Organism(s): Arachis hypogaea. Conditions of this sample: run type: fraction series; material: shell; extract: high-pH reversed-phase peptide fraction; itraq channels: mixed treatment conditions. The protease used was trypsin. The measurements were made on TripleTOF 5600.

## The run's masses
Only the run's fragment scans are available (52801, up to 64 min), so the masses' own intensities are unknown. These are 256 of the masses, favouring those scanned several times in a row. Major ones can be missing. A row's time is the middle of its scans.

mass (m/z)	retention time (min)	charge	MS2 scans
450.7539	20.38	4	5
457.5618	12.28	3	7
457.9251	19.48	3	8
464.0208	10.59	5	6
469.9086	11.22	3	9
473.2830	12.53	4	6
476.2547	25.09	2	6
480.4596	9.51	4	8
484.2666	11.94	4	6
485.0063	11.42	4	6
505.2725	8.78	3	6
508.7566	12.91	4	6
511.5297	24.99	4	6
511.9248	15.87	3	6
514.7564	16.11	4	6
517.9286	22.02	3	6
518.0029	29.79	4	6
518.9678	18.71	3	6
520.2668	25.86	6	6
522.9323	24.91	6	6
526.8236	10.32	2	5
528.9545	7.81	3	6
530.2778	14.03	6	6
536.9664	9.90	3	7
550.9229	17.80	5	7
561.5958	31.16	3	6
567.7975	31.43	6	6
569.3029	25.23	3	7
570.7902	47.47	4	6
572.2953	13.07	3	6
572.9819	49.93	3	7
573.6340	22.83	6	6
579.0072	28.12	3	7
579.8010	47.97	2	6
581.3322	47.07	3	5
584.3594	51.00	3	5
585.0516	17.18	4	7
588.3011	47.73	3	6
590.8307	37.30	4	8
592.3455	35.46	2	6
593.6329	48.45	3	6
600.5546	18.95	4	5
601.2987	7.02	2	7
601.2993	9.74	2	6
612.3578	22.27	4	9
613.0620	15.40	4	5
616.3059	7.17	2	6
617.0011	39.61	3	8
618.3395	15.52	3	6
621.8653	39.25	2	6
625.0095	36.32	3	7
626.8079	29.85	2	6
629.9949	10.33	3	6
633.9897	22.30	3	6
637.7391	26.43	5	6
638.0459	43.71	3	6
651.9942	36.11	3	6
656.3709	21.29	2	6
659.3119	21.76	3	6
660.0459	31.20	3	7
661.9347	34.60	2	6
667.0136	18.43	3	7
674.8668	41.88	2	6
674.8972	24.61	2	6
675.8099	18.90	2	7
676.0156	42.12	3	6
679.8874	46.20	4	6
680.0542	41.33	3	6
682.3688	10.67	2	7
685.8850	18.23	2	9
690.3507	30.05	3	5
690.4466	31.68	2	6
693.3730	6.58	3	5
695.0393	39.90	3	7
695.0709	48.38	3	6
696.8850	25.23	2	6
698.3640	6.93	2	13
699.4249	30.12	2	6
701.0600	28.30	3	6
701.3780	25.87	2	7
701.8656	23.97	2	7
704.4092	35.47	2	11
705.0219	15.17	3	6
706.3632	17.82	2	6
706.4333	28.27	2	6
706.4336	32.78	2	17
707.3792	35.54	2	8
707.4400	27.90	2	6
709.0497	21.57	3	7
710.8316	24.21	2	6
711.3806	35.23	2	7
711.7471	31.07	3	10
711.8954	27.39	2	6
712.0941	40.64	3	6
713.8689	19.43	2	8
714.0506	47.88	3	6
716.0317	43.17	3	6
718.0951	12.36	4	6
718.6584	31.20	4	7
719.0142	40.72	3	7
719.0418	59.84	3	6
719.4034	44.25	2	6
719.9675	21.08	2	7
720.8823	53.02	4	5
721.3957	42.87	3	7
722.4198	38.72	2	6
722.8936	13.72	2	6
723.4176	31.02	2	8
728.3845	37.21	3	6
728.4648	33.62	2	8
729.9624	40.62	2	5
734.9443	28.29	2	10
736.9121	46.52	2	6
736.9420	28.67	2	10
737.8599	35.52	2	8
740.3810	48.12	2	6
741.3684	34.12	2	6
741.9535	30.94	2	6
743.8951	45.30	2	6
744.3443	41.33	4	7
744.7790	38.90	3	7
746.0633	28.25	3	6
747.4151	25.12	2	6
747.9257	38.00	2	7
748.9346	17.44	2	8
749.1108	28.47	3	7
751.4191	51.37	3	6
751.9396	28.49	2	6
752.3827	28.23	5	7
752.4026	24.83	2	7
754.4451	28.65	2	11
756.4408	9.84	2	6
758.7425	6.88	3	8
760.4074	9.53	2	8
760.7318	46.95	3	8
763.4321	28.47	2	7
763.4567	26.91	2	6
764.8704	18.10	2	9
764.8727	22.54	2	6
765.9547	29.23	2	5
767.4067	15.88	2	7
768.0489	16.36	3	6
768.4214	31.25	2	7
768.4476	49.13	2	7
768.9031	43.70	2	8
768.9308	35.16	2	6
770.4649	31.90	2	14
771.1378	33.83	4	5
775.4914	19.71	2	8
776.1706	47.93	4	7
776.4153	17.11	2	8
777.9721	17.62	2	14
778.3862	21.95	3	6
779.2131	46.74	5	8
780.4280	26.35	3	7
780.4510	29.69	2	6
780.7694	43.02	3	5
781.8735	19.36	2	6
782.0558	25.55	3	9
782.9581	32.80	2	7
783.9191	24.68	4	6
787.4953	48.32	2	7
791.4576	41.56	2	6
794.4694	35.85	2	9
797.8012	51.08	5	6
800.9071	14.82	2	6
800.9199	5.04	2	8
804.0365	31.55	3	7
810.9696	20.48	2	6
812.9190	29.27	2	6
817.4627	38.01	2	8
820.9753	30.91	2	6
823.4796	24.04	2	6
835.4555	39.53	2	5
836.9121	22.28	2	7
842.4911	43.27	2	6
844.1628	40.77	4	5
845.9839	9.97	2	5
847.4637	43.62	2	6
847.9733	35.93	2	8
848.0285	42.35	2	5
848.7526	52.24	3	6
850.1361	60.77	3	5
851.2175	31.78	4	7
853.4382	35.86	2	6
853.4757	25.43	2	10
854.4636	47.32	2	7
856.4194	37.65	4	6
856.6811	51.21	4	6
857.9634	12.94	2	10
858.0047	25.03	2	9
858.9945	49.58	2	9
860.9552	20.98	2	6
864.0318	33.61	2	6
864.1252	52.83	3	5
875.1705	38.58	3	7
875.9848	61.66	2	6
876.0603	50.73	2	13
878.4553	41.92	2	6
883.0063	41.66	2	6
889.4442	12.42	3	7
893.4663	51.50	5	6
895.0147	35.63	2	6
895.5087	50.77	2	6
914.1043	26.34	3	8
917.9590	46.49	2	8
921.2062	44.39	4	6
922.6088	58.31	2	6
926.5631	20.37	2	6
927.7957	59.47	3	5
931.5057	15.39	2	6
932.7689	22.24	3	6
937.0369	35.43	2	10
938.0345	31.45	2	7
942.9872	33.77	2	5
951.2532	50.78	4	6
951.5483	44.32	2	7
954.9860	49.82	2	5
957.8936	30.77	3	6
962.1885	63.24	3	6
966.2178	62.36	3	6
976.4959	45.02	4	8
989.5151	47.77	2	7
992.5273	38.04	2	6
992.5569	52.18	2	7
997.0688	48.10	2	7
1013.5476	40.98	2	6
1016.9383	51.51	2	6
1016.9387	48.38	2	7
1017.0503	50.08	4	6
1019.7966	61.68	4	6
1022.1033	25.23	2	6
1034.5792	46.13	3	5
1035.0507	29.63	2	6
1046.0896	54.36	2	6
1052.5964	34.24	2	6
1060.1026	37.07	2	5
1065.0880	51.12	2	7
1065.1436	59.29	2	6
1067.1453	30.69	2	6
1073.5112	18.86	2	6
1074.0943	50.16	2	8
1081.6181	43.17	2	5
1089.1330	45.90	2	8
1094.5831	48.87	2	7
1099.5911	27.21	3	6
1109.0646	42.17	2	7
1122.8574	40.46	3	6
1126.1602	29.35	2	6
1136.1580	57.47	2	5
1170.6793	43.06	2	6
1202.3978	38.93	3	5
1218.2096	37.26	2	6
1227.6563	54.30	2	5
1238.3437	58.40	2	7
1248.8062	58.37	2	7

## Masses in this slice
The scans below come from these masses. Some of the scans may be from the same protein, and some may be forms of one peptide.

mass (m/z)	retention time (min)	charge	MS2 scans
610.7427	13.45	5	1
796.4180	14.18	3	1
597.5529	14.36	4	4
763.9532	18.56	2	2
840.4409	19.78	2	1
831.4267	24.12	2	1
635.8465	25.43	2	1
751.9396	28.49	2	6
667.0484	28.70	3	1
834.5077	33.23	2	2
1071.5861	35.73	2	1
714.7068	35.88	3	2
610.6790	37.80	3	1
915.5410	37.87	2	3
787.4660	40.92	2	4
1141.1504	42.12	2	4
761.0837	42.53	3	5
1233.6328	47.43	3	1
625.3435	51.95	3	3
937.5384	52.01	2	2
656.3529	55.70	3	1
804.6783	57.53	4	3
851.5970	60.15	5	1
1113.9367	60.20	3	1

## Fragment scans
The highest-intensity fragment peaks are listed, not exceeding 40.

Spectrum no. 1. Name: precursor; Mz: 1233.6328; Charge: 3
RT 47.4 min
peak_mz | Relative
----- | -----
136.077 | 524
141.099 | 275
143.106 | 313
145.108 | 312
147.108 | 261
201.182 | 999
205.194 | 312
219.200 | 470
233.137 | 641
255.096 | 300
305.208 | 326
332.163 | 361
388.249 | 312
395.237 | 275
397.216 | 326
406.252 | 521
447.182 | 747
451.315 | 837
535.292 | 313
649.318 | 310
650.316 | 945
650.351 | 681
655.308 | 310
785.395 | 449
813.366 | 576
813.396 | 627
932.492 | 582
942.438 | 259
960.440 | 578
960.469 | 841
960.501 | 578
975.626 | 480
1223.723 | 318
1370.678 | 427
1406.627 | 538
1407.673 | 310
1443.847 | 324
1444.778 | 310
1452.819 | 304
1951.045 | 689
Candidate: (itraq8)-TEDYFPYADVENGYWTGYFTSRPAIK(itraq8)
How sure: good
Source protein: Alpha-mannosidase (Ahy_B08g089041, A0A444XWI3)
Annotated peaks:
  136.077 imm(Y)
  332.163 PYA internal
  451.315 y1
  785.395 a4
  813.396 b4
  942.438 b5-H2O
  960.469 b5
  975.626 y6
  1223.723 y8
  1406.627 b9
  1443.847 y10
  1951.045 y14

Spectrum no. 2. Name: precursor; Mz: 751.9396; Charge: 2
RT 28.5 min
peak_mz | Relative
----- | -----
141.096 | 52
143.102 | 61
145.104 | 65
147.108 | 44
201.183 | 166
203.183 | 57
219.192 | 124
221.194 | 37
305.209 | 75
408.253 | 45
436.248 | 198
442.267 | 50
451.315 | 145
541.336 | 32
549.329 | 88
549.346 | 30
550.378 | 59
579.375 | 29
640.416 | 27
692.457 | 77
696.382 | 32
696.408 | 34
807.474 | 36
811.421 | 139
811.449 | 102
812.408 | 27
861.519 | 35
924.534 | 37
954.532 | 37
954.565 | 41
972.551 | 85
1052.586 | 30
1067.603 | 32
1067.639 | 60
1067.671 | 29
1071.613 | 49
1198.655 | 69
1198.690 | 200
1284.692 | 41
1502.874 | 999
Candidate: (itraq8)-MLFDIQK(itraq8)
How sure: firm
Source protein: RNA helicase (Ahy_A07g036260, A0A445CFQ1)
Annotated peaks:
  305.209 tag ion
  408.253 a1
  436.248 b1
  451.315 y1
  549.329 b2
  579.375 y2
  692.457 y3
  696.408 b3
  807.474 y4
  811.421 b4
  924.534 b5
  954.565 y5
  1052.586 b6
  1067.639 y6
  1502.874 precursor

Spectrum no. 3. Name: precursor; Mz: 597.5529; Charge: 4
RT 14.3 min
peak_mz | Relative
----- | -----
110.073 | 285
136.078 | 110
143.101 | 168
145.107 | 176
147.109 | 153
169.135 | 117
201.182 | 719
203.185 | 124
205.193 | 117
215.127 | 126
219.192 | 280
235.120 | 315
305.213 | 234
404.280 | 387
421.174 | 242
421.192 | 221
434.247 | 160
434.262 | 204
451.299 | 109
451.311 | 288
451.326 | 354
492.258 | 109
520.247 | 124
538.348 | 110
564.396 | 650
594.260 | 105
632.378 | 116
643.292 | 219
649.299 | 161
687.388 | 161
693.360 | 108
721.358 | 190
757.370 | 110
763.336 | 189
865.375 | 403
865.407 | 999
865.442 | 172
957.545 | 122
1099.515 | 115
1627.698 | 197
Candidate: (itraq8)-EC(cam)VGDPHADVENPVLK(itraq8)
How sure: good
Source protein: EGF-like calcium-binding domain-containing protein (Ahy_B04g071505, A0A444ZKV4)
Annotated peaks:
  110.073 imm(H)
  305.213 tag ion
  434.262 b1
  451.311 y1
  564.396 y2
  643.292 b9^2
  693.360 b3
  865.407 b5
  1099.515 b7

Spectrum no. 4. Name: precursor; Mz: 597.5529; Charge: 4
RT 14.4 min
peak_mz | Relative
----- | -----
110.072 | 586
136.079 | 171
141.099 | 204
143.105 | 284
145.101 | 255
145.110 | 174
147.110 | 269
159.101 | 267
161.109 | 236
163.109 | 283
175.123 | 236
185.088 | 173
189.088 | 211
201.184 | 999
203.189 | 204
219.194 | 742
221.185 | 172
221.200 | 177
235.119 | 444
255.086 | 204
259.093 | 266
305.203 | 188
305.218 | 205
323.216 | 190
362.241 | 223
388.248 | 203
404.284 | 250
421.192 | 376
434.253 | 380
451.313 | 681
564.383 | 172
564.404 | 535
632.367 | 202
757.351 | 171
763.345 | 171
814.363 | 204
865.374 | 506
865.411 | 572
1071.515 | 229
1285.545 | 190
The same precursor as scan 3 and at about the same time. Recurring here: scan 3's b1, b5, y1 and y2.
Candidate: (itraq8)-EC(cam)VGDPHADVENPVLK(itraq8)
How sure: good
Source protein: EGF-like calcium-binding domain-containing protein (Ahy_B04g071505, A0A444ZKV4)
Annotated peaks:
  110.072 imm(H)
  434.253 b1
  451.313 y1
  564.404 y2
  757.351 b11^2
  814.363 b12^2
  865.411 b5

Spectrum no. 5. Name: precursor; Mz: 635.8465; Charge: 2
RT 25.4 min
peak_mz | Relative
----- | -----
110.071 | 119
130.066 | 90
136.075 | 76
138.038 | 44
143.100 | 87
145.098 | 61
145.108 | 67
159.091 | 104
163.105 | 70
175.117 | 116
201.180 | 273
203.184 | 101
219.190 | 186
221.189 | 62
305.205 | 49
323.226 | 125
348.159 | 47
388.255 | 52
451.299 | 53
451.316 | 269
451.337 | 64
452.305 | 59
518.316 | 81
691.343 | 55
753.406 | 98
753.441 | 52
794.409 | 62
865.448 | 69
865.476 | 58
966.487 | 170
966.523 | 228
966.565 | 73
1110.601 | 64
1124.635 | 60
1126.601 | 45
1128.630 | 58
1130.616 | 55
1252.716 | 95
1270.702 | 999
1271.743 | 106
Candidate: (itraq8)-TAFEMVIR
How sure: good
Source protein: Ras-related protein (Ahy_A04g017058, A0A445D9R3)
Annotated peaks:
  175.117 y1
  518.316 y4
  753.406 b4
  794.409 y6
  865.448 y7
  1270.702 precursor

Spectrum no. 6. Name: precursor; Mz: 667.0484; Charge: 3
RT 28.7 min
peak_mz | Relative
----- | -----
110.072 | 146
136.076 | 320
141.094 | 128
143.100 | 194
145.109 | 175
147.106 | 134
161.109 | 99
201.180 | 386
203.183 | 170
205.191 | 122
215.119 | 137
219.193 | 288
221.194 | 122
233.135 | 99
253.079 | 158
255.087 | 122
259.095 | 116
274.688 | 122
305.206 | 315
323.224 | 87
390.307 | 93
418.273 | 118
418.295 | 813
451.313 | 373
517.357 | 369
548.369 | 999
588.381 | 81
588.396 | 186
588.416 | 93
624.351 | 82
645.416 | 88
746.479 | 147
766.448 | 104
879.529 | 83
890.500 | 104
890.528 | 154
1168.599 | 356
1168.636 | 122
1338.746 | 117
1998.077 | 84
Candidate: (itraq8)-LVATGSGYDLGIPK(itraq8)
How sure: firm
Source protein: Alpha/beta hydrolase fold-3 domain-containing protein (Ahy_B05g074119, A0A444YXZ4)
Annotated peaks:
  136.076 imm(Y)
  274.688 y2^2
  390.307 a1
  418.295 b1
  451.313 y1
  517.357 b2
  548.369 y2
  588.396 b3
  746.479 b5
  890.528 b7
  1168.599 b9
  1338.746 b11

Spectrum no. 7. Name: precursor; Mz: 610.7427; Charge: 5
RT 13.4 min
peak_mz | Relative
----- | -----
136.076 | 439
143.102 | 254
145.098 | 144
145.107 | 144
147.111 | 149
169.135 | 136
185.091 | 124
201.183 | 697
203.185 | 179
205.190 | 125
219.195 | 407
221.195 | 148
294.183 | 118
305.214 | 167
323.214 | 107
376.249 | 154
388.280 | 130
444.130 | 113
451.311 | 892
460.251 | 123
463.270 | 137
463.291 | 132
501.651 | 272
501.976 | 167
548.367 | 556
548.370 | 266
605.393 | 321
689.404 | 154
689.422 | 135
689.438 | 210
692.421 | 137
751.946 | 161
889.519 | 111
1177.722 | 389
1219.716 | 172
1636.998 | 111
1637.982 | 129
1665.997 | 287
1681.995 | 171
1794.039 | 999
Candidate: (itraq8)-RLDGK(itraq8)PLNYQPPPVSSSGPK(itraq8)
How sure: good
Source protein: Ubiquitin fusion degradation protein (Ahy_B03g062462, A0A444ZU76)
Annotated peaks:
  136.076 imm(Y)
  305.214 tag ion
  451.311 y1
  501.651 b8^3
  548.370 y2
  605.393 y3
  689.422 b3
  692.421 y4
  1637.982 a9
  1665.997 b9
  1794.039 b10

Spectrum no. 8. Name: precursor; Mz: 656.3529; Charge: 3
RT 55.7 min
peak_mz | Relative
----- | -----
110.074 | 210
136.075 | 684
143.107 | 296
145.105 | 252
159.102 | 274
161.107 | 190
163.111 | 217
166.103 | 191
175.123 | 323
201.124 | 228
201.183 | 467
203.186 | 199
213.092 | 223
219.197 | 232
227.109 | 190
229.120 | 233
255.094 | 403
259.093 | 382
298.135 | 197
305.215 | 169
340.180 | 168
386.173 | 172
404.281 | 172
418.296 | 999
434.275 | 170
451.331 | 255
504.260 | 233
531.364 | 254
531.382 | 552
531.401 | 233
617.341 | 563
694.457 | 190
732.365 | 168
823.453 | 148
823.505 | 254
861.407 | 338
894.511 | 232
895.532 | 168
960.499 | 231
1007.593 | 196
Candidate: (itraq8)-LIYEAIVEDLSQNR
How sure: firm
Source protein: Helicase-like transcription factor CHR28 (Ahy_A09g041849, A0A445BDZ1)
Annotated peaks:
  136.075 imm(Y)
  305.215 tag ion
  418.296 b1
  504.260 y4
  531.382 b2
  617.341 y5
  694.457 b3
  732.365 y6
  861.407 y7
  894.511 b5
  1007.593 b6

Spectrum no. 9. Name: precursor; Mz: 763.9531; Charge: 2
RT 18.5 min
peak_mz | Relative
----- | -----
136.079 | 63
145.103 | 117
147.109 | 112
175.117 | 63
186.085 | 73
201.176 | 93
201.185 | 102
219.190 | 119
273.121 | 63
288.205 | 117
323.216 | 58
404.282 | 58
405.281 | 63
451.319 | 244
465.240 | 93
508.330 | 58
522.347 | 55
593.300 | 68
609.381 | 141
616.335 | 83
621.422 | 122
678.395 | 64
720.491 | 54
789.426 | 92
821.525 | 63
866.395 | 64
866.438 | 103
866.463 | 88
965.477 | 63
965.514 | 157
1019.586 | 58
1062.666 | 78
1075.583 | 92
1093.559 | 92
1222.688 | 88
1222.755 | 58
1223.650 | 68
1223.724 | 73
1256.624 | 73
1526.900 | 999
Candidate: (itraq8)-C(cam)AGLTVLGK(itraq8)
How sure: firm
Source protein: Alpha-mannosidase (Ahy_B08g089041, A0A444XWI3)
Annotated peaks:
  451.319 y1
  465.240 b1
  508.330 y2
  593.300 b3
  621.422 y3
  720.491 y4
  789.426 b5-H2O
  821.525 y5
  1019.586 b7
  1062.666 y8

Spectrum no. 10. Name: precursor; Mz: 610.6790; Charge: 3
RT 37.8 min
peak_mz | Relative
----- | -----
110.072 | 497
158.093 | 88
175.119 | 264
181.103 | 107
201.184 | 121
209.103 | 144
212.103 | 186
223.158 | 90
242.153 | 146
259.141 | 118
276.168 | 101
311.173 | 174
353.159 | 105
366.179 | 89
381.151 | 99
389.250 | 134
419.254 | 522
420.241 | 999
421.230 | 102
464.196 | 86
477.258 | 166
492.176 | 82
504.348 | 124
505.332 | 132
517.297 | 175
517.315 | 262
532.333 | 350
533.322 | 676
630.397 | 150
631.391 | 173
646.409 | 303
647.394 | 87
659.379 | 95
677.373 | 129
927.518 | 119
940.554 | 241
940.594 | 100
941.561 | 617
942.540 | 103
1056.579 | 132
Candidate: (itraq8)-GDVTILPTLVINDR
How sure: fair
Source protein: EGF-like calcium-binding domain-containing protein (Ahy_B04g071505, A0A444ZKV4), if the peptide is right
Annotated peaks:
  158.093 y1-NH3
  175.119 y1
  259.141 y4^2
  477.258 b2
  677.373 b4
  927.518 y8

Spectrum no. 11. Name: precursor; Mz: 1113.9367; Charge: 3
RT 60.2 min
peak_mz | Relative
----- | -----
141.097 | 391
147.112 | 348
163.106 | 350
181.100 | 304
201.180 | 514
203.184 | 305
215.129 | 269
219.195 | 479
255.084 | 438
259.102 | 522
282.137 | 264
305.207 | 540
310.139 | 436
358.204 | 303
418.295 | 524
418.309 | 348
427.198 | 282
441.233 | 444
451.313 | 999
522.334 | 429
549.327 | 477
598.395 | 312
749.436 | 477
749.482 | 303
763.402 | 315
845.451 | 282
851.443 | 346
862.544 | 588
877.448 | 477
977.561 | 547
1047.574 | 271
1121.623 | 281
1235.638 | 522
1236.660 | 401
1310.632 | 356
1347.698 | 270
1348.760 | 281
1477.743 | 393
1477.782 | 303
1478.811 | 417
Candidate: (itraq8)-IMSLIDSGNIEPTELLADMDNQIAK(itraq8)
How sure: good
Source protein: 65-kDa microtubule-associated protein (Ahy_A01g004680, A0A445EWU8)
Annotated peaks:
  259.102 SGN internal
  418.295 b1
  441.233 IEPT internal
  451.313 y1
  549.327 b2
  862.544 b5
  977.561 b6
  1121.623 b8
  1235.638 b9
  1348.760 b10
  1477.782 b11

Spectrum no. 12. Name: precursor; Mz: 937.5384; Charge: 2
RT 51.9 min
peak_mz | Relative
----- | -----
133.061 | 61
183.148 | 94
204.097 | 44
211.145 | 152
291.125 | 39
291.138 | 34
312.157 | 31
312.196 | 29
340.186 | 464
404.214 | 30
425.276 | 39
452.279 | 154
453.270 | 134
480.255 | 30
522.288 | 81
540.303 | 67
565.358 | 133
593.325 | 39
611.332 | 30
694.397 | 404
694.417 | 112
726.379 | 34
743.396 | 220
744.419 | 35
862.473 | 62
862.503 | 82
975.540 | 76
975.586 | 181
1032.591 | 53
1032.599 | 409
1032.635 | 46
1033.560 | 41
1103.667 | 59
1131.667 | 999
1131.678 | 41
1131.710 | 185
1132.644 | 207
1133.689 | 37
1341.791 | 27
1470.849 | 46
Candidate: (itraq8)-FIEPAIGVPLEISAN
How sure: firm
Source protein: Metallo-beta-lactamase domain-containing protein (Ahy_B05g076472, A0A444Z3C0)
Annotated peaks:
  133.061 y1
  183.148 PL-CO internal
  204.097 y2
  211.145 PL internal
  291.125 y3
  340.186 IEP internal
  404.214 y4
  452.279 b1
  453.270 PLEI internal
  540.303 PLEIS internal
  565.358 b2
  694.417 b3
  726.379 y7-NH3
  743.396 y7
  862.503 b5
  975.586 b6
  1032.599 b7
  1103.667 a8
  1131.667 b8
  1341.791 b10
  1470.849 b11

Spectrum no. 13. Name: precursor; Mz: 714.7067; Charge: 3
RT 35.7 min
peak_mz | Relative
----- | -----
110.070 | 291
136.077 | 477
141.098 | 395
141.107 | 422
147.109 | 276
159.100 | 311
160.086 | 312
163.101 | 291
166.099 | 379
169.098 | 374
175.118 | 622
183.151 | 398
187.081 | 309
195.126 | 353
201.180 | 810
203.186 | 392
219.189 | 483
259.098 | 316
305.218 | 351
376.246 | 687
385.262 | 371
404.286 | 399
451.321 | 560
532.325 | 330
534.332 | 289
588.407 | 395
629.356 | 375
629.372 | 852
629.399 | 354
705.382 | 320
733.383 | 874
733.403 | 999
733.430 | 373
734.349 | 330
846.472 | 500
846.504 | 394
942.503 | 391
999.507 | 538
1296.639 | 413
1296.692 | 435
Candidate: (itraq8)-AWGNIPAEGPSEPFPLR
How sure: firm
Source protein: RRM domain-containing protein (Ahy_B01g052413, A0A445APD4)
Annotated peaks:
  175.118 y1
  376.246 b1
  385.262 y3
  532.325 y4
  534.332 a2
  629.372 y5
  705.382 y13^2
  733.403 b4
  846.472 b5
  942.503 y8
  999.507 y9
  1296.639 y12

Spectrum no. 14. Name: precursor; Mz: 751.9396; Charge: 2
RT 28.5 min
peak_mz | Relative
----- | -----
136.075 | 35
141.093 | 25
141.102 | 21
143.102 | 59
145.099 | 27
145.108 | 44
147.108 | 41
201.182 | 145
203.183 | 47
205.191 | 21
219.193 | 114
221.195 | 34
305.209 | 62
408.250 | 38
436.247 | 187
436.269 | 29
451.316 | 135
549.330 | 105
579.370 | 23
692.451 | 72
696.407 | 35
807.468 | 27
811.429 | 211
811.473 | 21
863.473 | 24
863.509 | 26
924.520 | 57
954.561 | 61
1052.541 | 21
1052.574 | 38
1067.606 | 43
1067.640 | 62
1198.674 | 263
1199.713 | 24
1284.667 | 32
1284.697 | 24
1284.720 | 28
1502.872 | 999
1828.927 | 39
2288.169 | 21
Same precursor as scan 2 and at about the same time. The peaks in common include scan 2's b4, b5, b6, y1, y2, y3, y5 and y6.
Candidate: (itraq8)-MLFDIQK(itraq8)
How sure: firm
Source protein: RNA helicase (Ahy_A07g036260, A0A445CFQ1)
Annotated peaks:
  305.209 tag ion
  436.247 b1
  451.316 y1
  549.330 b2
  579.370 y2
  692.451 y3
  696.407 b3
  811.429 b4
  924.520 b5
  954.561 y5
  1052.574 b6
  1067.640 y6
  1502.872 precursor

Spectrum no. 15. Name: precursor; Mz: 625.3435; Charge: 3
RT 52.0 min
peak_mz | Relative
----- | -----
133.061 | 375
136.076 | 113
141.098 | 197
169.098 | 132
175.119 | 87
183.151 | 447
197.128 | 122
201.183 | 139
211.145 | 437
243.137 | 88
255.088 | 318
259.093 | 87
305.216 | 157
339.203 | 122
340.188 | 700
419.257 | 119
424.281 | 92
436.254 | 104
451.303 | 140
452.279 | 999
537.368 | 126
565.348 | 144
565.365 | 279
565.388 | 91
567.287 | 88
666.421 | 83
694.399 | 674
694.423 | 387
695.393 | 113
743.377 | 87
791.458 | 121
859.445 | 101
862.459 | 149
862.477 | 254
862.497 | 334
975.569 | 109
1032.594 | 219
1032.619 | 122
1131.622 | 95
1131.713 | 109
Same neutral mass as scan 12, in a different charge state and at about the same time. Shared peaks include that scan's b1, b2, b5, b6, b7 and y1.
Candidate: (itraq8)-FIEPAIGVPLEISAN
How sure: firm
Source protein: Metallo-beta-lactamase domain-containing protein (Ahy_B05g076472, A0A444Z3C0)
Annotated peaks:
  133.061 y1
  339.203 PAIG internal
  340.188 IEP internal
  424.281 a1
  452.279 b1
  537.368 a2
  565.365 b2
  666.421 a3
  694.399 b3
  791.458 b4
  862.497 b5
  975.569 b6
  1032.594 b7

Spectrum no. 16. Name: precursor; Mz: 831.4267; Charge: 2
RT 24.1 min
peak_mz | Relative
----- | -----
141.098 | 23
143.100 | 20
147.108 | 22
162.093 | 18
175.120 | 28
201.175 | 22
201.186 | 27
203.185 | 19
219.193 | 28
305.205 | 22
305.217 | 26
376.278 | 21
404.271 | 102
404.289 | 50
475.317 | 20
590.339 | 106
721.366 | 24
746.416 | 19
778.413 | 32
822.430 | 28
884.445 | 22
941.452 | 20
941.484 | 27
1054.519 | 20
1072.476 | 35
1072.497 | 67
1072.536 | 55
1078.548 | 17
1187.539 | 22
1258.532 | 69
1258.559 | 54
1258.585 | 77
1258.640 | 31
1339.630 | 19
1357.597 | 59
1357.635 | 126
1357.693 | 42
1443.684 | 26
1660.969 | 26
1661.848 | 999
Candidate: (itraq8)-VADMYTSLQSSR
How sure: firm
Source protein: Isovaleryl-CoA dehydrogenase, mitochondrial (Ahy_B03g068491, A0A445A9V4)
Annotated peaks:
  175.120 y1
  404.289 b1
  475.317 b2
  590.339 b3
  778.413 y7
  822.430 precursor-H2O^2
  884.445 b5
  941.484 y8
  1054.519 b7-H2O
  1072.497 y9
  1072.536 b7
  1187.539 y10
  1258.585 y11
  1661.848 precursor

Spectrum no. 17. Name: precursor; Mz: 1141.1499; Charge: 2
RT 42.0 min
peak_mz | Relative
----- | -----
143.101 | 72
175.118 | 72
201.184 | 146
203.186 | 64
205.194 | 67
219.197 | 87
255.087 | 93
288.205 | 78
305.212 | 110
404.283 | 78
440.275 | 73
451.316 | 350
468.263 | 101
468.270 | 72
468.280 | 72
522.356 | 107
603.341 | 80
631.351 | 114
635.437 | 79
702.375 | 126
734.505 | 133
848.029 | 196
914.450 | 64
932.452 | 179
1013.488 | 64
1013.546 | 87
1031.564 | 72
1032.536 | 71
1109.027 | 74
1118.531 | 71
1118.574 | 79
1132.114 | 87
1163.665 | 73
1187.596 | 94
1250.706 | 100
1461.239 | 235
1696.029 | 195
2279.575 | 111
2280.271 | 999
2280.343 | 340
Candidate: (itraq8)-YYAETVSSLNDVLAK(itraq8)
How sure: firm
Source protein: 16 kDa subunit of oxygen evolving system of photosystem II (Ahy_A02g009518, A0A445EH87)
Annotated peaks:
  305.212 tag ion
  440.275 a1
  451.316 y1
  468.280 b1
  522.356 y2
  603.341 a2
  631.351 b2
  635.437 y3
  702.375 b3
  734.505 y4
  914.450 b5-H2O
  932.452 b5
  1118.574 b7
  1132.114 precursor-H2O^2
  1187.596 b8-H2O
  1250.706 y9

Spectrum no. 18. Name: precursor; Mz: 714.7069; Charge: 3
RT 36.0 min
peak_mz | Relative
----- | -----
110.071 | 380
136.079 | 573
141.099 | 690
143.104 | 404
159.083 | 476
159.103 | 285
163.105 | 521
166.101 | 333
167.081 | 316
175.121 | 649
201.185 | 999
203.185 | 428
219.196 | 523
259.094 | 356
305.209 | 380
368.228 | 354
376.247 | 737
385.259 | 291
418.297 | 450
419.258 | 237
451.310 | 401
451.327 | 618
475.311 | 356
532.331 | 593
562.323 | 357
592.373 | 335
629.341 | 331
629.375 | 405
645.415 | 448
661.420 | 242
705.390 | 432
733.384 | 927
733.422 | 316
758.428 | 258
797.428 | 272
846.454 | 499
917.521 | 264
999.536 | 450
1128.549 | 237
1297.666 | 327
The same precursor as scan 13 and at about the same time. The peaks in common include scan 13's b1, y1, y3, y4 and y5.
Candidate: (itraq8)-AWGNIPAEGPSEPFPLR
How sure: firm
Source protein: RRM domain-containing protein (Ahy_B01g052413, A0A445APD4)
Annotated peaks:
  175.121 y1
  305.209 tag ion
  368.228 y3-NH3
  376.247 b1
  385.259 y3
  532.331 y4
  562.323 b2
  629.375 y5
  733.384 b4
  758.428 y6
  999.536 y9
  1128.549 y10
  1297.666 b10

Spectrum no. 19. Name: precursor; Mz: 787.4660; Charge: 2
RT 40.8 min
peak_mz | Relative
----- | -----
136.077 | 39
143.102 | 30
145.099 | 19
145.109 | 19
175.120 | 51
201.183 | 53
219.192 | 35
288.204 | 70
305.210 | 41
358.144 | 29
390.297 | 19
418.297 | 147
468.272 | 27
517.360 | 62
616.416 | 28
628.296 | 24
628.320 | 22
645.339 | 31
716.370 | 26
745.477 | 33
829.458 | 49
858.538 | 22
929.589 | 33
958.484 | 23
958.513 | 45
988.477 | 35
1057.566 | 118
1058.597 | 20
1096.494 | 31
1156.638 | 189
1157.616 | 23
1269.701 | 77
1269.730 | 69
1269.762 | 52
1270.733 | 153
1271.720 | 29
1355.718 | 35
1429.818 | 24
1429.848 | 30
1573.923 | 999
Candidate: (itraq8)-LVVELAPMEIR
How sure: firm
Source protein: Alpha-mannosidase (Ahy_B08g089041, A0A444XWI3)
Annotated peaks:
  175.120 y1
  288.204 y2
  305.210 tag ion
  358.144 PME internal
  390.297 a1
  418.297 b1
  517.360 b2
  628.320 y5-NH3
  645.339 y5
  716.370 y6
  745.477 b4
  829.458 y7
  929.589 b6
  958.513 y8
  1057.566 y9
  1156.638 y10
  1573.923 precursor

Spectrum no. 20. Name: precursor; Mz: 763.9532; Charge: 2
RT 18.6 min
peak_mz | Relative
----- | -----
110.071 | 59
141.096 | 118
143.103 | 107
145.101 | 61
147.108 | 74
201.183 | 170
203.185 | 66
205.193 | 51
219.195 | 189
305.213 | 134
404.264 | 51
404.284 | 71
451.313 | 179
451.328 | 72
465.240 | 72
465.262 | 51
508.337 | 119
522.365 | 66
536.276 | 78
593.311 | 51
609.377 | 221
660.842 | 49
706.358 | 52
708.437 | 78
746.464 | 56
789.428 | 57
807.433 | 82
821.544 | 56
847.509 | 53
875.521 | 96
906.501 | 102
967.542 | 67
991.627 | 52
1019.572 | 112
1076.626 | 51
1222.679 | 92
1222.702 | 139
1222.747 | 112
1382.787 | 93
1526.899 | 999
Same precursor as scan 9 and at about the same time. Recurring here: that scan's b1, b3, b7, y1, y2 and y5.
Candidate: (itraq8)-C(cam)AGLTVLGK(itraq8)
How sure: firm
Source protein: Alpha-mannosidase (Ahy_B08g089041, A0A444XWI3)
Annotated peaks:
  305.213 tag ion
  451.313 y1
  465.240 b1
  508.337 y2
  536.276 b2
  593.311 b3
  789.428 b5-H2O
  807.433 b5
  821.544 y5
  906.501 b6
  991.627 y7
  1019.572 b7
  1076.626 b8

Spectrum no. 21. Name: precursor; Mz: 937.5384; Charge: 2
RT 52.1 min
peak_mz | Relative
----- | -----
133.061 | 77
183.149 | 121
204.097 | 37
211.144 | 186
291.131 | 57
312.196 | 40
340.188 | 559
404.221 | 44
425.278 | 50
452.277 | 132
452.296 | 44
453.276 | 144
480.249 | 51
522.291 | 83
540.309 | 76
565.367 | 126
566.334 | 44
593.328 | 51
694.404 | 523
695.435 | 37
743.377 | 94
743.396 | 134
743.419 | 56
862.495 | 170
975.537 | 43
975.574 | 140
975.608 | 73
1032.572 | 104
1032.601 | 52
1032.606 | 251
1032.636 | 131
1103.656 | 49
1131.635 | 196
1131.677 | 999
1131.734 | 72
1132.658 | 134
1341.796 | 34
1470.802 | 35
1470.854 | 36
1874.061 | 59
The same precursor as scan 12 and at about the same time. The peaks in common include scan 12's b8, b10, b11, y1, y2, y3, y4 and y7.
Candidate: (itraq8)-FIEPAIGVPLEISAN
How sure: firm
Source protein: Metallo-beta-lactamase domain-containing protein (Ahy_B05g076472, A0A444Z3C0)
Annotated peaks:
  133.061 y1
  183.149 PL-CO internal
  204.097 y2
  211.144 PL internal
  291.131 y3
  340.188 IEP internal
  404.221 y4
  452.277 b1
  565.367 b2
  694.404 b3
  743.396 y7
  862.495 b5
  975.574 b6
  1032.601 b7
  1131.677 b8
  1341.796 b10
  1470.854 b11
  1874.061 precursor

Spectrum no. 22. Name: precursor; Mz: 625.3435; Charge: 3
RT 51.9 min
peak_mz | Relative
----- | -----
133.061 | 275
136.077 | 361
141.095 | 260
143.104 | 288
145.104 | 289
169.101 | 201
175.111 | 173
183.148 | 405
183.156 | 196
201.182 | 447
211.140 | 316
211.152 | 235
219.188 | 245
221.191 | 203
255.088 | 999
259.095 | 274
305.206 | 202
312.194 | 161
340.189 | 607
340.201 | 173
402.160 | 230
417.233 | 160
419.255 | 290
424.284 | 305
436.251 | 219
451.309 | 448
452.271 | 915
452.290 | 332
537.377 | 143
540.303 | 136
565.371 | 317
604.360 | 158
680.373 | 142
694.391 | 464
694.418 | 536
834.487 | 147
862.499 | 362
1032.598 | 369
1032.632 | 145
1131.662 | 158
The same precursor as scan 15 and at about the same time. Recurring here: scan 15's b1, b2, b5, b7 and y1.
Candidate: (itraq8)-FIEPAIGVPLEISAN
How sure: firm
Source protein: Metallo-beta-lactamase domain-containing protein (Ahy_B05g076472, A0A444Z3C0)
Annotated peaks:
  133.061 y1
  340.189 IEP internal
  424.284 a1
  452.290 b1
  537.377 a2
  540.303 PLEIS internal
  565.371 b2
  694.418 b3
  862.499 b5
  1032.598 b7
  1131.662 b8

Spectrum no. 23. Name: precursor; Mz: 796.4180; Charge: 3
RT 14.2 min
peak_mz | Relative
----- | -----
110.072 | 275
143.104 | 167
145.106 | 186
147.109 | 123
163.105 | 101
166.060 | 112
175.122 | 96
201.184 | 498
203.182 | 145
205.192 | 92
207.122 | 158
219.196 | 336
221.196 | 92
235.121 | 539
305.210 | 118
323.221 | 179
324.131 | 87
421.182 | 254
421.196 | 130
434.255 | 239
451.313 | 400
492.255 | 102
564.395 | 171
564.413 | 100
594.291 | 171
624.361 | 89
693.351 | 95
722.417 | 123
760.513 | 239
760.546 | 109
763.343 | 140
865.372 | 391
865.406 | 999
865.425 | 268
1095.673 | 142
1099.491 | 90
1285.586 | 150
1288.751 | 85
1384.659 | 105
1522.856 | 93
Same neutral mass as scan 3, at another charge and at about the same time. Shared peaks include scan 3's b1, b3, b5, y1 and y2.
Candidate: (itraq8)-EC(cam)VGDPHADVENPVLK(itraq8)
How sure: firm
Source protein: EGF-like calcium-binding domain-containing protein (Ahy_B04g071505, A0A444ZKV4)
Annotated peaks:
  110.072 imm(H)
  305.210 tag ion
  324.131 HAD internal
  421.182 DPHA internal
  434.255 b1
  451.313 y1
  564.395 y2
  594.291 b2
  693.351 b3
  760.513 y4
  865.406 b5
  1285.586 b9
  1288.751 y9
  1384.659 b10
  1522.856 y11

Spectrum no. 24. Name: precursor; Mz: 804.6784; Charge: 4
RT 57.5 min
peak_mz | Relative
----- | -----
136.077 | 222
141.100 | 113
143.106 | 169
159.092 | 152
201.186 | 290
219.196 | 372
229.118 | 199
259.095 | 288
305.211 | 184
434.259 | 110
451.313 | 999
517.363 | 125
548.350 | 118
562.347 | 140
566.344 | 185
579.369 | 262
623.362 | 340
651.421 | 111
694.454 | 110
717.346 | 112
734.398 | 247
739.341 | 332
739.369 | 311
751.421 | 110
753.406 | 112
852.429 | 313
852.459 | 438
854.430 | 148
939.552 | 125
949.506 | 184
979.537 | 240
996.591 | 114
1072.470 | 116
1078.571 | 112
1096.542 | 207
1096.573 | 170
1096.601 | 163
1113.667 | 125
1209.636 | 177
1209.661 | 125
Candidate: (itraq8)-MSTDIPFILDALQSSDVVEVQGDK(itraq8)
How sure: good
Source protein: HTH La-type RNA-binding domain-containing protein (Ahy_A07g031547, A0A445C499)
Annotated peaks:
  305.211 tag ion
  451.313 y1
  566.344 y2
  623.362 y3
  734.398 y4-NH3
  739.369 b4
  751.421 y4
  852.429 b5
  949.506 b6
  979.537 y6
  1078.571 b7-H2O
  1096.573 b7
  1209.661 b8

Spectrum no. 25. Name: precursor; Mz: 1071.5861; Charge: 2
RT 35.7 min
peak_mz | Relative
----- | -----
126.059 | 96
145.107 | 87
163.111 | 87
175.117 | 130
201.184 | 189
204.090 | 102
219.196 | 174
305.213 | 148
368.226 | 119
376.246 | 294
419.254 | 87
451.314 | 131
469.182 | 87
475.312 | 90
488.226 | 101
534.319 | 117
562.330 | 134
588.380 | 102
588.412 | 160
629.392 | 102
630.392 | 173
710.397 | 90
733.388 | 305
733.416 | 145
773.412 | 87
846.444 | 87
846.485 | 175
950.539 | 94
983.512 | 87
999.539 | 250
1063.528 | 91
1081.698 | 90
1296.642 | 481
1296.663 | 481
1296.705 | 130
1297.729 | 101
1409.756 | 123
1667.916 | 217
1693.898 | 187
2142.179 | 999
Same neutral mass as scan 18, at another charge and at about the same time. The peaks in common include that scan's b1, b2, b4, y1 and y9.
Candidate: (itraq8)-AWGNIPAEGPSEPFPLR
How sure: good
Source protein: RRM domain-containing protein (Ahy_B01g052413, A0A445APD4)
Annotated peaks:
  175.117 y1
  305.213 tag ion
  368.226 y3-NH3
  376.246 b1
  562.330 b2
  733.388 b4
  846.485 b5
  999.539 y9
  1296.663 y12
  1409.756 y13

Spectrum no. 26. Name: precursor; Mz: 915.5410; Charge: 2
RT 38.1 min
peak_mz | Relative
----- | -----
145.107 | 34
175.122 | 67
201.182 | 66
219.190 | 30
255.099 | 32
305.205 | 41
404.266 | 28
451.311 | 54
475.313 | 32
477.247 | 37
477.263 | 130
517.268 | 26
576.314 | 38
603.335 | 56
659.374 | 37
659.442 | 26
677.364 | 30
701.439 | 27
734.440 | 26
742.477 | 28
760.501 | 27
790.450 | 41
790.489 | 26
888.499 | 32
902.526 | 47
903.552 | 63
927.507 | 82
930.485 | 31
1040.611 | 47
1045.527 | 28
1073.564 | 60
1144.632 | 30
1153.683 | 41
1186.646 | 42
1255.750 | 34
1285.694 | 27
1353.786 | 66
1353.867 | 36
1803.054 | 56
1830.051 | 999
Candidate: (itraq8)-GDVTILPTLVINDR
How sure: good
Source protein: EGF-like calcium-binding domain-containing protein (Ahy_B04g071505, A0A444ZKV4)
Annotated peaks:
  175.122 y1
  477.263 b2
  517.268 y4
  576.314 b3
  659.374 b4-H2O
  677.364 b4
  790.450 b5
  903.552 b6
  927.507 y8
  1040.611 y9
  1153.683 y10
  1353.786 y12
  1830.051 precursor

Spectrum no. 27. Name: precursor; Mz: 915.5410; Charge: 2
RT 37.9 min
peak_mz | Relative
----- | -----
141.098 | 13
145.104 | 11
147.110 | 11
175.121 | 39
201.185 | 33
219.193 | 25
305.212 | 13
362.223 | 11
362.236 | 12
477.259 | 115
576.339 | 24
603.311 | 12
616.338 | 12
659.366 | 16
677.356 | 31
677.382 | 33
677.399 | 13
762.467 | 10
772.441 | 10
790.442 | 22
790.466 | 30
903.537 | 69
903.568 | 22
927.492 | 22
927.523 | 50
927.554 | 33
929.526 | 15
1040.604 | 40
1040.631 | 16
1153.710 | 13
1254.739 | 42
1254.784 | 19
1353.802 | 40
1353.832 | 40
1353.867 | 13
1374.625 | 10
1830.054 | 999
The same precursor as scan 26 and at about the same time. The peaks in common include that scan's b2, b5, b6, y1, y8, y9 and y12.
Candidate: (itraq8)-GDVTILPTLVINDR
How sure: firm
Source protein: EGF-like calcium-binding domain-containing protein (Ahy_B04g071505, A0A444ZKV4)
Annotated peaks:
  175.121 y1
  305.212 tag ion
  362.236 b1
  477.259 b2
  576.339 b3
  616.338 y5
  659.366 b4-H2O
  677.382 b4
  677.399 y12^2
  762.467 a5
  772.441 b5-H2O
  790.466 b5
  903.537 b6
  927.523 y8
  1040.604 y9
  1153.710 y10
  1254.739 y11
  1353.802 y12
  1830.054 precursor

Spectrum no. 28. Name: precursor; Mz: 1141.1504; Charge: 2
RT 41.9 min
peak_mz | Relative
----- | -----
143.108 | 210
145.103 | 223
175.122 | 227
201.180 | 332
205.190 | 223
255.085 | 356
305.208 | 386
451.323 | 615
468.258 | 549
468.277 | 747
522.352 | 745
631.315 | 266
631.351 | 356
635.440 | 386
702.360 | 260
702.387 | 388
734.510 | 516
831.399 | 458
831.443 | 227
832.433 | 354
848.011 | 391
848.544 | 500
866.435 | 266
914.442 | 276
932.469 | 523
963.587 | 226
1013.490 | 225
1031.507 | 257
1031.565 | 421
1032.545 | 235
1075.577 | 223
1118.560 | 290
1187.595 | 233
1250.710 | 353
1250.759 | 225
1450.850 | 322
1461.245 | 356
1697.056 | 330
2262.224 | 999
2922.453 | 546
The same precursor as scan 17 and at about the same time. Shared peaks include that scan's b3, b5, b7, y1, y2, y3, y4 and y9.
Candidate: (itraq8)-YYAETVSSLNDVLAK(itraq8)
How sure: firm
Source protein: 16 kDa subunit of oxygen evolving system of photosystem II (Ahy_A02g009518, A0A445EH87)
Annotated peaks:
  451.323 y1
  468.277 b1
  522.352 y2
  631.351 b2
  635.440 y3
  702.387 b3
  734.510 y4
  914.442 b5-H2O
  932.469 b5
  963.587 y6
  1118.560 b7
  1187.595 b8-H2O
  1250.710 y9
  1450.850 y11

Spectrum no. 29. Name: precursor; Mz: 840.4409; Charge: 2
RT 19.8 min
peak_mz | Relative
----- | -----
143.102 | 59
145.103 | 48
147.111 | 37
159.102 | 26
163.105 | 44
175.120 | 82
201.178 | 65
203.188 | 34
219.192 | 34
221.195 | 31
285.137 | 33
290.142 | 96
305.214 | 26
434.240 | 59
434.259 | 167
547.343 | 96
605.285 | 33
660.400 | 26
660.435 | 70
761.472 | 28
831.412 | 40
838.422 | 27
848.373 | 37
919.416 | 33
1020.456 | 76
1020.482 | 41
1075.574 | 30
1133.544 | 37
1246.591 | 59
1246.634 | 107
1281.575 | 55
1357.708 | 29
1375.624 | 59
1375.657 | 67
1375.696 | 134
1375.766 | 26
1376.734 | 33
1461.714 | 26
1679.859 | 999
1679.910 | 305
Candidate: (itraq8)-ELITANELSDDR
How sure: firm
Source protein: Anaphase-promoting complex subunit 4 WD40 domain-containing protein (Ahy_A10g046957, A0A445B118)
Annotated peaks:
  175.120 y1
  290.142 y2
  305.214 tag ion
  434.259 b1
  547.343 b2
  605.285 y5
  660.435 b3
  761.472 b4
  848.373 y7
  919.416 y8
  1020.456 y9
  1075.574 b7
  1133.544 y10
  1246.634 y11

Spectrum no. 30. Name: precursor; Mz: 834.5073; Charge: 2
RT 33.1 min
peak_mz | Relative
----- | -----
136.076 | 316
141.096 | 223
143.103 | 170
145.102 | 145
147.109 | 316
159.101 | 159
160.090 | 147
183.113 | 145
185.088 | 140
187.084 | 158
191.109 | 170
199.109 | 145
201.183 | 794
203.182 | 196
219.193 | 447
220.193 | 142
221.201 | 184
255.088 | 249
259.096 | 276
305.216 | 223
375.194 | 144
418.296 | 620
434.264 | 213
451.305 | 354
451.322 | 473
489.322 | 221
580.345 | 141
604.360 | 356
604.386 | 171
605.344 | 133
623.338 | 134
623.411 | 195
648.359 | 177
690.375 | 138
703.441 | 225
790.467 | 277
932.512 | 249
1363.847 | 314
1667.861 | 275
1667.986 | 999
Candidate: (itraq8)-LADVSAAITAK(itraq8)
How sure: tentative
Other contenders: (itraq8)-LADVSAALTAK(itraq8), tentative
The I/L forms fit the peaks equally well.
Source protein: Very-long-chain 3-oxoacyl-CoA reductase (Ahy_B10g101737, A0A444X096)
Annotated peaks, assuming the first:
  305.216 tag ion
  418.296 b1
  451.322 y1
  604.360 b3
  623.411 y3
  703.441 b4
  790.467 b5

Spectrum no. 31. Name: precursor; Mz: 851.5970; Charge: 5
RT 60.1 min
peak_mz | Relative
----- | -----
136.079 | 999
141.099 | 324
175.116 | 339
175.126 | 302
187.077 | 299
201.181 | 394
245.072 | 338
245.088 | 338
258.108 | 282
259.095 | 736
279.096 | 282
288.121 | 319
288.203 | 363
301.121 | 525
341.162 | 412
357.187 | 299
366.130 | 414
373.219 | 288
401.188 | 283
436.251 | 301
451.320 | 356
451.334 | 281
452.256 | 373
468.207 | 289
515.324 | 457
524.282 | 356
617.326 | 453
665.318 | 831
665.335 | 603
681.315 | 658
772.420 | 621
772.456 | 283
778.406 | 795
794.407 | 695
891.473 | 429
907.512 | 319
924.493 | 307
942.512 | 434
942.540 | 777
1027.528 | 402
Candidate: (itraq8)-M(ox)NDLLSADGQEFFTSYDEVYDSFDAMGLQENLLR
How sure: tentative
Other contenders: (itraq8)-M(ox)NDLLTADGQDFFTSYDEVYDSFDAMGLQENLLR, speculative; (itraq8)-MNDLLTADGQDFFTSYDEVYDSFDAM(ox)GLQENLLR, speculative
Annotated peaks, assuming the first:
  175.116 y1
  288.203 y2
  366.130 SYD internal
  452.256 b1
  515.324 y4
  681.315 b3
  772.420 y6
  794.407 b4
  942.540 y8

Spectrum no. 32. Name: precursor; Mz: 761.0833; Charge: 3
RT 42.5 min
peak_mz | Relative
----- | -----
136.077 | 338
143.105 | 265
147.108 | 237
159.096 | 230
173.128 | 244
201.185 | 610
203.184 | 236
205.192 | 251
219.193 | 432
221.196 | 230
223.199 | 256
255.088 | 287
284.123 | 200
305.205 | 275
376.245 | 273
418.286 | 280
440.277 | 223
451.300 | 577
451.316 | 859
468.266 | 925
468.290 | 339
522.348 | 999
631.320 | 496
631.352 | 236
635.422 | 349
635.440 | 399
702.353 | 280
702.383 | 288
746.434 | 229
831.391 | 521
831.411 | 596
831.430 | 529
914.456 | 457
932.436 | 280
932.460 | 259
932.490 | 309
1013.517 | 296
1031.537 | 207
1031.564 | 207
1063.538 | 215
Same neutral mass as scan 17, at another charge. Recurring here: that scan's b2, b3, b5, y1, y2 and y3.
Candidate: (itraq8)-YYAETVSSLNDVLAK(itraq8)
How sure: firm
Source protein: 16 kDa subunit of oxygen evolving system of photosystem II (Ahy_A02g009518, A0A445EH87)
Annotated peaks:
  136.077 imm(Y)
  440.277 a1
  451.316 y1
  522.348 y2
  631.352 b2
  635.440 y3
  702.383 b3
  831.411 b4
  914.456 b5-H2O
  932.460 b5
  1013.517 b6-H2O
  1031.537 b6

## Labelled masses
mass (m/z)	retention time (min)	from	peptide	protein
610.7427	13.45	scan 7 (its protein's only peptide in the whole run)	(itraq8)-RLDGK(itraq8)PLNYQPPPVSSSGPK(itraq8)	Ubiquitin fusion degradation protein (A0A444ZU76) (rests on one peptide)
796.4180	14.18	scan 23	(itraq8)-EC(cam)VGDPHADVENPVLK(itraq8)	EGF-like calcium-binding domain-containing protein (A0A444ZKV4)
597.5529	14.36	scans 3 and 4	(itraq8)-EC(cam)VGDPHADVENPVLK(itraq8)	EGF-like calcium-binding domain-containing protein (A0A444ZKV4)
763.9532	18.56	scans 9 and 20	(itraq8)-C(cam)AGLTVLGK(itraq8)	Alpha-mannosidase (A0A444XWI3)
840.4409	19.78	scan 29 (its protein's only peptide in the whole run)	(itraq8)-ELITANELSDDR	Anaphase-promoting complex subunit 4 WD40 domain-containing protein (A0A445B118) (rests on one peptide)
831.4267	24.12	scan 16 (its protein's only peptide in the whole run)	(itraq8)-VADMYTSLQSSR	Isovaleryl-CoA dehydrogenase, mitochondrial (A0A445A9V4) (rests on one peptide)
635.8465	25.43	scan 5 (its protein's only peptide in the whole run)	(itraq8)-TAFEMVIR	Ras-related protein (A0A445D9R3) (rests on one peptide)
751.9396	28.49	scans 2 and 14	(itraq8)-MLFDIQK(itraq8)	RNA helicase (A0A445CFQ1)
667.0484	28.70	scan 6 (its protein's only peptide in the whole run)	(itraq8)-LVATGSGYDLGIPK(itraq8)	Alpha/beta hydrolase fold-3 domain-containing protein (A0A444YXZ4) (rests on one peptide)
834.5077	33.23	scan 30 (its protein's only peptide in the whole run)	(itraq8)-LADVSAAITAK(itraq8) (I or L uncertain)	Very-long-chain 3-oxoacyl-CoA reductase (A0A444X096) (rests on one peptide)
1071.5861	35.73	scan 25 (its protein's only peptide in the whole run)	(itraq8)-AWGNIPAEGPSEPFPLR	RRM domain-containing protein (A0A445APD4) (rests on one peptide)
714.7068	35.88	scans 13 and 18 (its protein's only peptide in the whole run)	(itraq8)-AWGNIPAEGPSEPFPLR	RRM domain-containing protein (A0A445APD4) (rests on one peptide)
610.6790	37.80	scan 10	(itraq8)-GDVTILPTLVINDR (uncertain)	EGF-like calcium-binding domain-containing protein (A0A444ZKV4), if the peptide is right
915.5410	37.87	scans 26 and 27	(itraq8)-GDVTILPTLVINDR	EGF-like calcium-binding domain-containing protein (A0A444ZKV4)
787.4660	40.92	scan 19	(itraq8)-LVVELAPMEIR	Alpha-mannosidase (A0A444XWI3)
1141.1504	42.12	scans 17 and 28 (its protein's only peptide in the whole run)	(itraq8)-YYAETVSSLNDVLAK(itraq8)	16 kDa subunit of oxygen evolving system of photosystem II (A0A445EH87) (rests on one peptide)
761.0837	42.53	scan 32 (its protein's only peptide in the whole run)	(itraq8)-YYAETVSSLNDVLAK(itraq8)	16 kDa subunit of oxygen evolving system of photosystem II (A0A445EH87) (rests on one peptide)
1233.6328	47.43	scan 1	(itraq8)-TEDYFPYADVENGYWTGYFTSRPAIK(itraq8)	Alpha-mannosidase (A0A444XWI3)
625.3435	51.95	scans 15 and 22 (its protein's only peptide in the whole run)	(itraq8)-FIEPAIGVPLEISAN	Metallo-beta-lactamase domain-containing protein (A0A444Z3C0) (rests on one peptide)
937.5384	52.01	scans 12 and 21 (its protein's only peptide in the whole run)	(itraq8)-FIEPAIGVPLEISAN	Metallo-beta-lactamase domain-containing protein (A0A444Z3C0) (rests on one peptide)
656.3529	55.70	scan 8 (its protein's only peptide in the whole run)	(itraq8)-LIYEAIVEDLSQNR	Helicase-like transcription factor CHR28 (A0A445BDZ1) (rests on one peptide)
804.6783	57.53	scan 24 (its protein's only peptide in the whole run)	(itraq8)-MSTDIPFILDALQSSDVVEVQGDK(itraq8)	HTH La-type RNA-binding domain-containing protein (A0A445C499) (rests on one peptide)
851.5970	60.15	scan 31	(itraq8)-M(ox)NDLLSADGQEFFTSYDEVYDSFDAMGLQENLLR (only a guess)	-
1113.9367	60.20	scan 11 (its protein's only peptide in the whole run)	(itraq8)-IMSLIDSGNIEPTELLADMDNQIAK(itraq8)	65-kDa microtubule-associated protein (A0A445EWU8) (rests on one peptide)

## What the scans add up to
- Scans 1, 9, 19 and 20: 3 peptides of Alpha-mannosidase (Ahy_B08g089041, A0A444XWI3). These scans cover residues 392-417, 879-887 and 1037-1047 of its 1055 residues.
- Scans 3, 4, 23, 26 and 27: 2 peptides of EGF-like calcium-binding domain-containing protein (Ahy_B04g071505, A0A444ZKV4). These scans cover residues 343-358 and 371-384 of its 628 residues. Scan 10 may belong here too.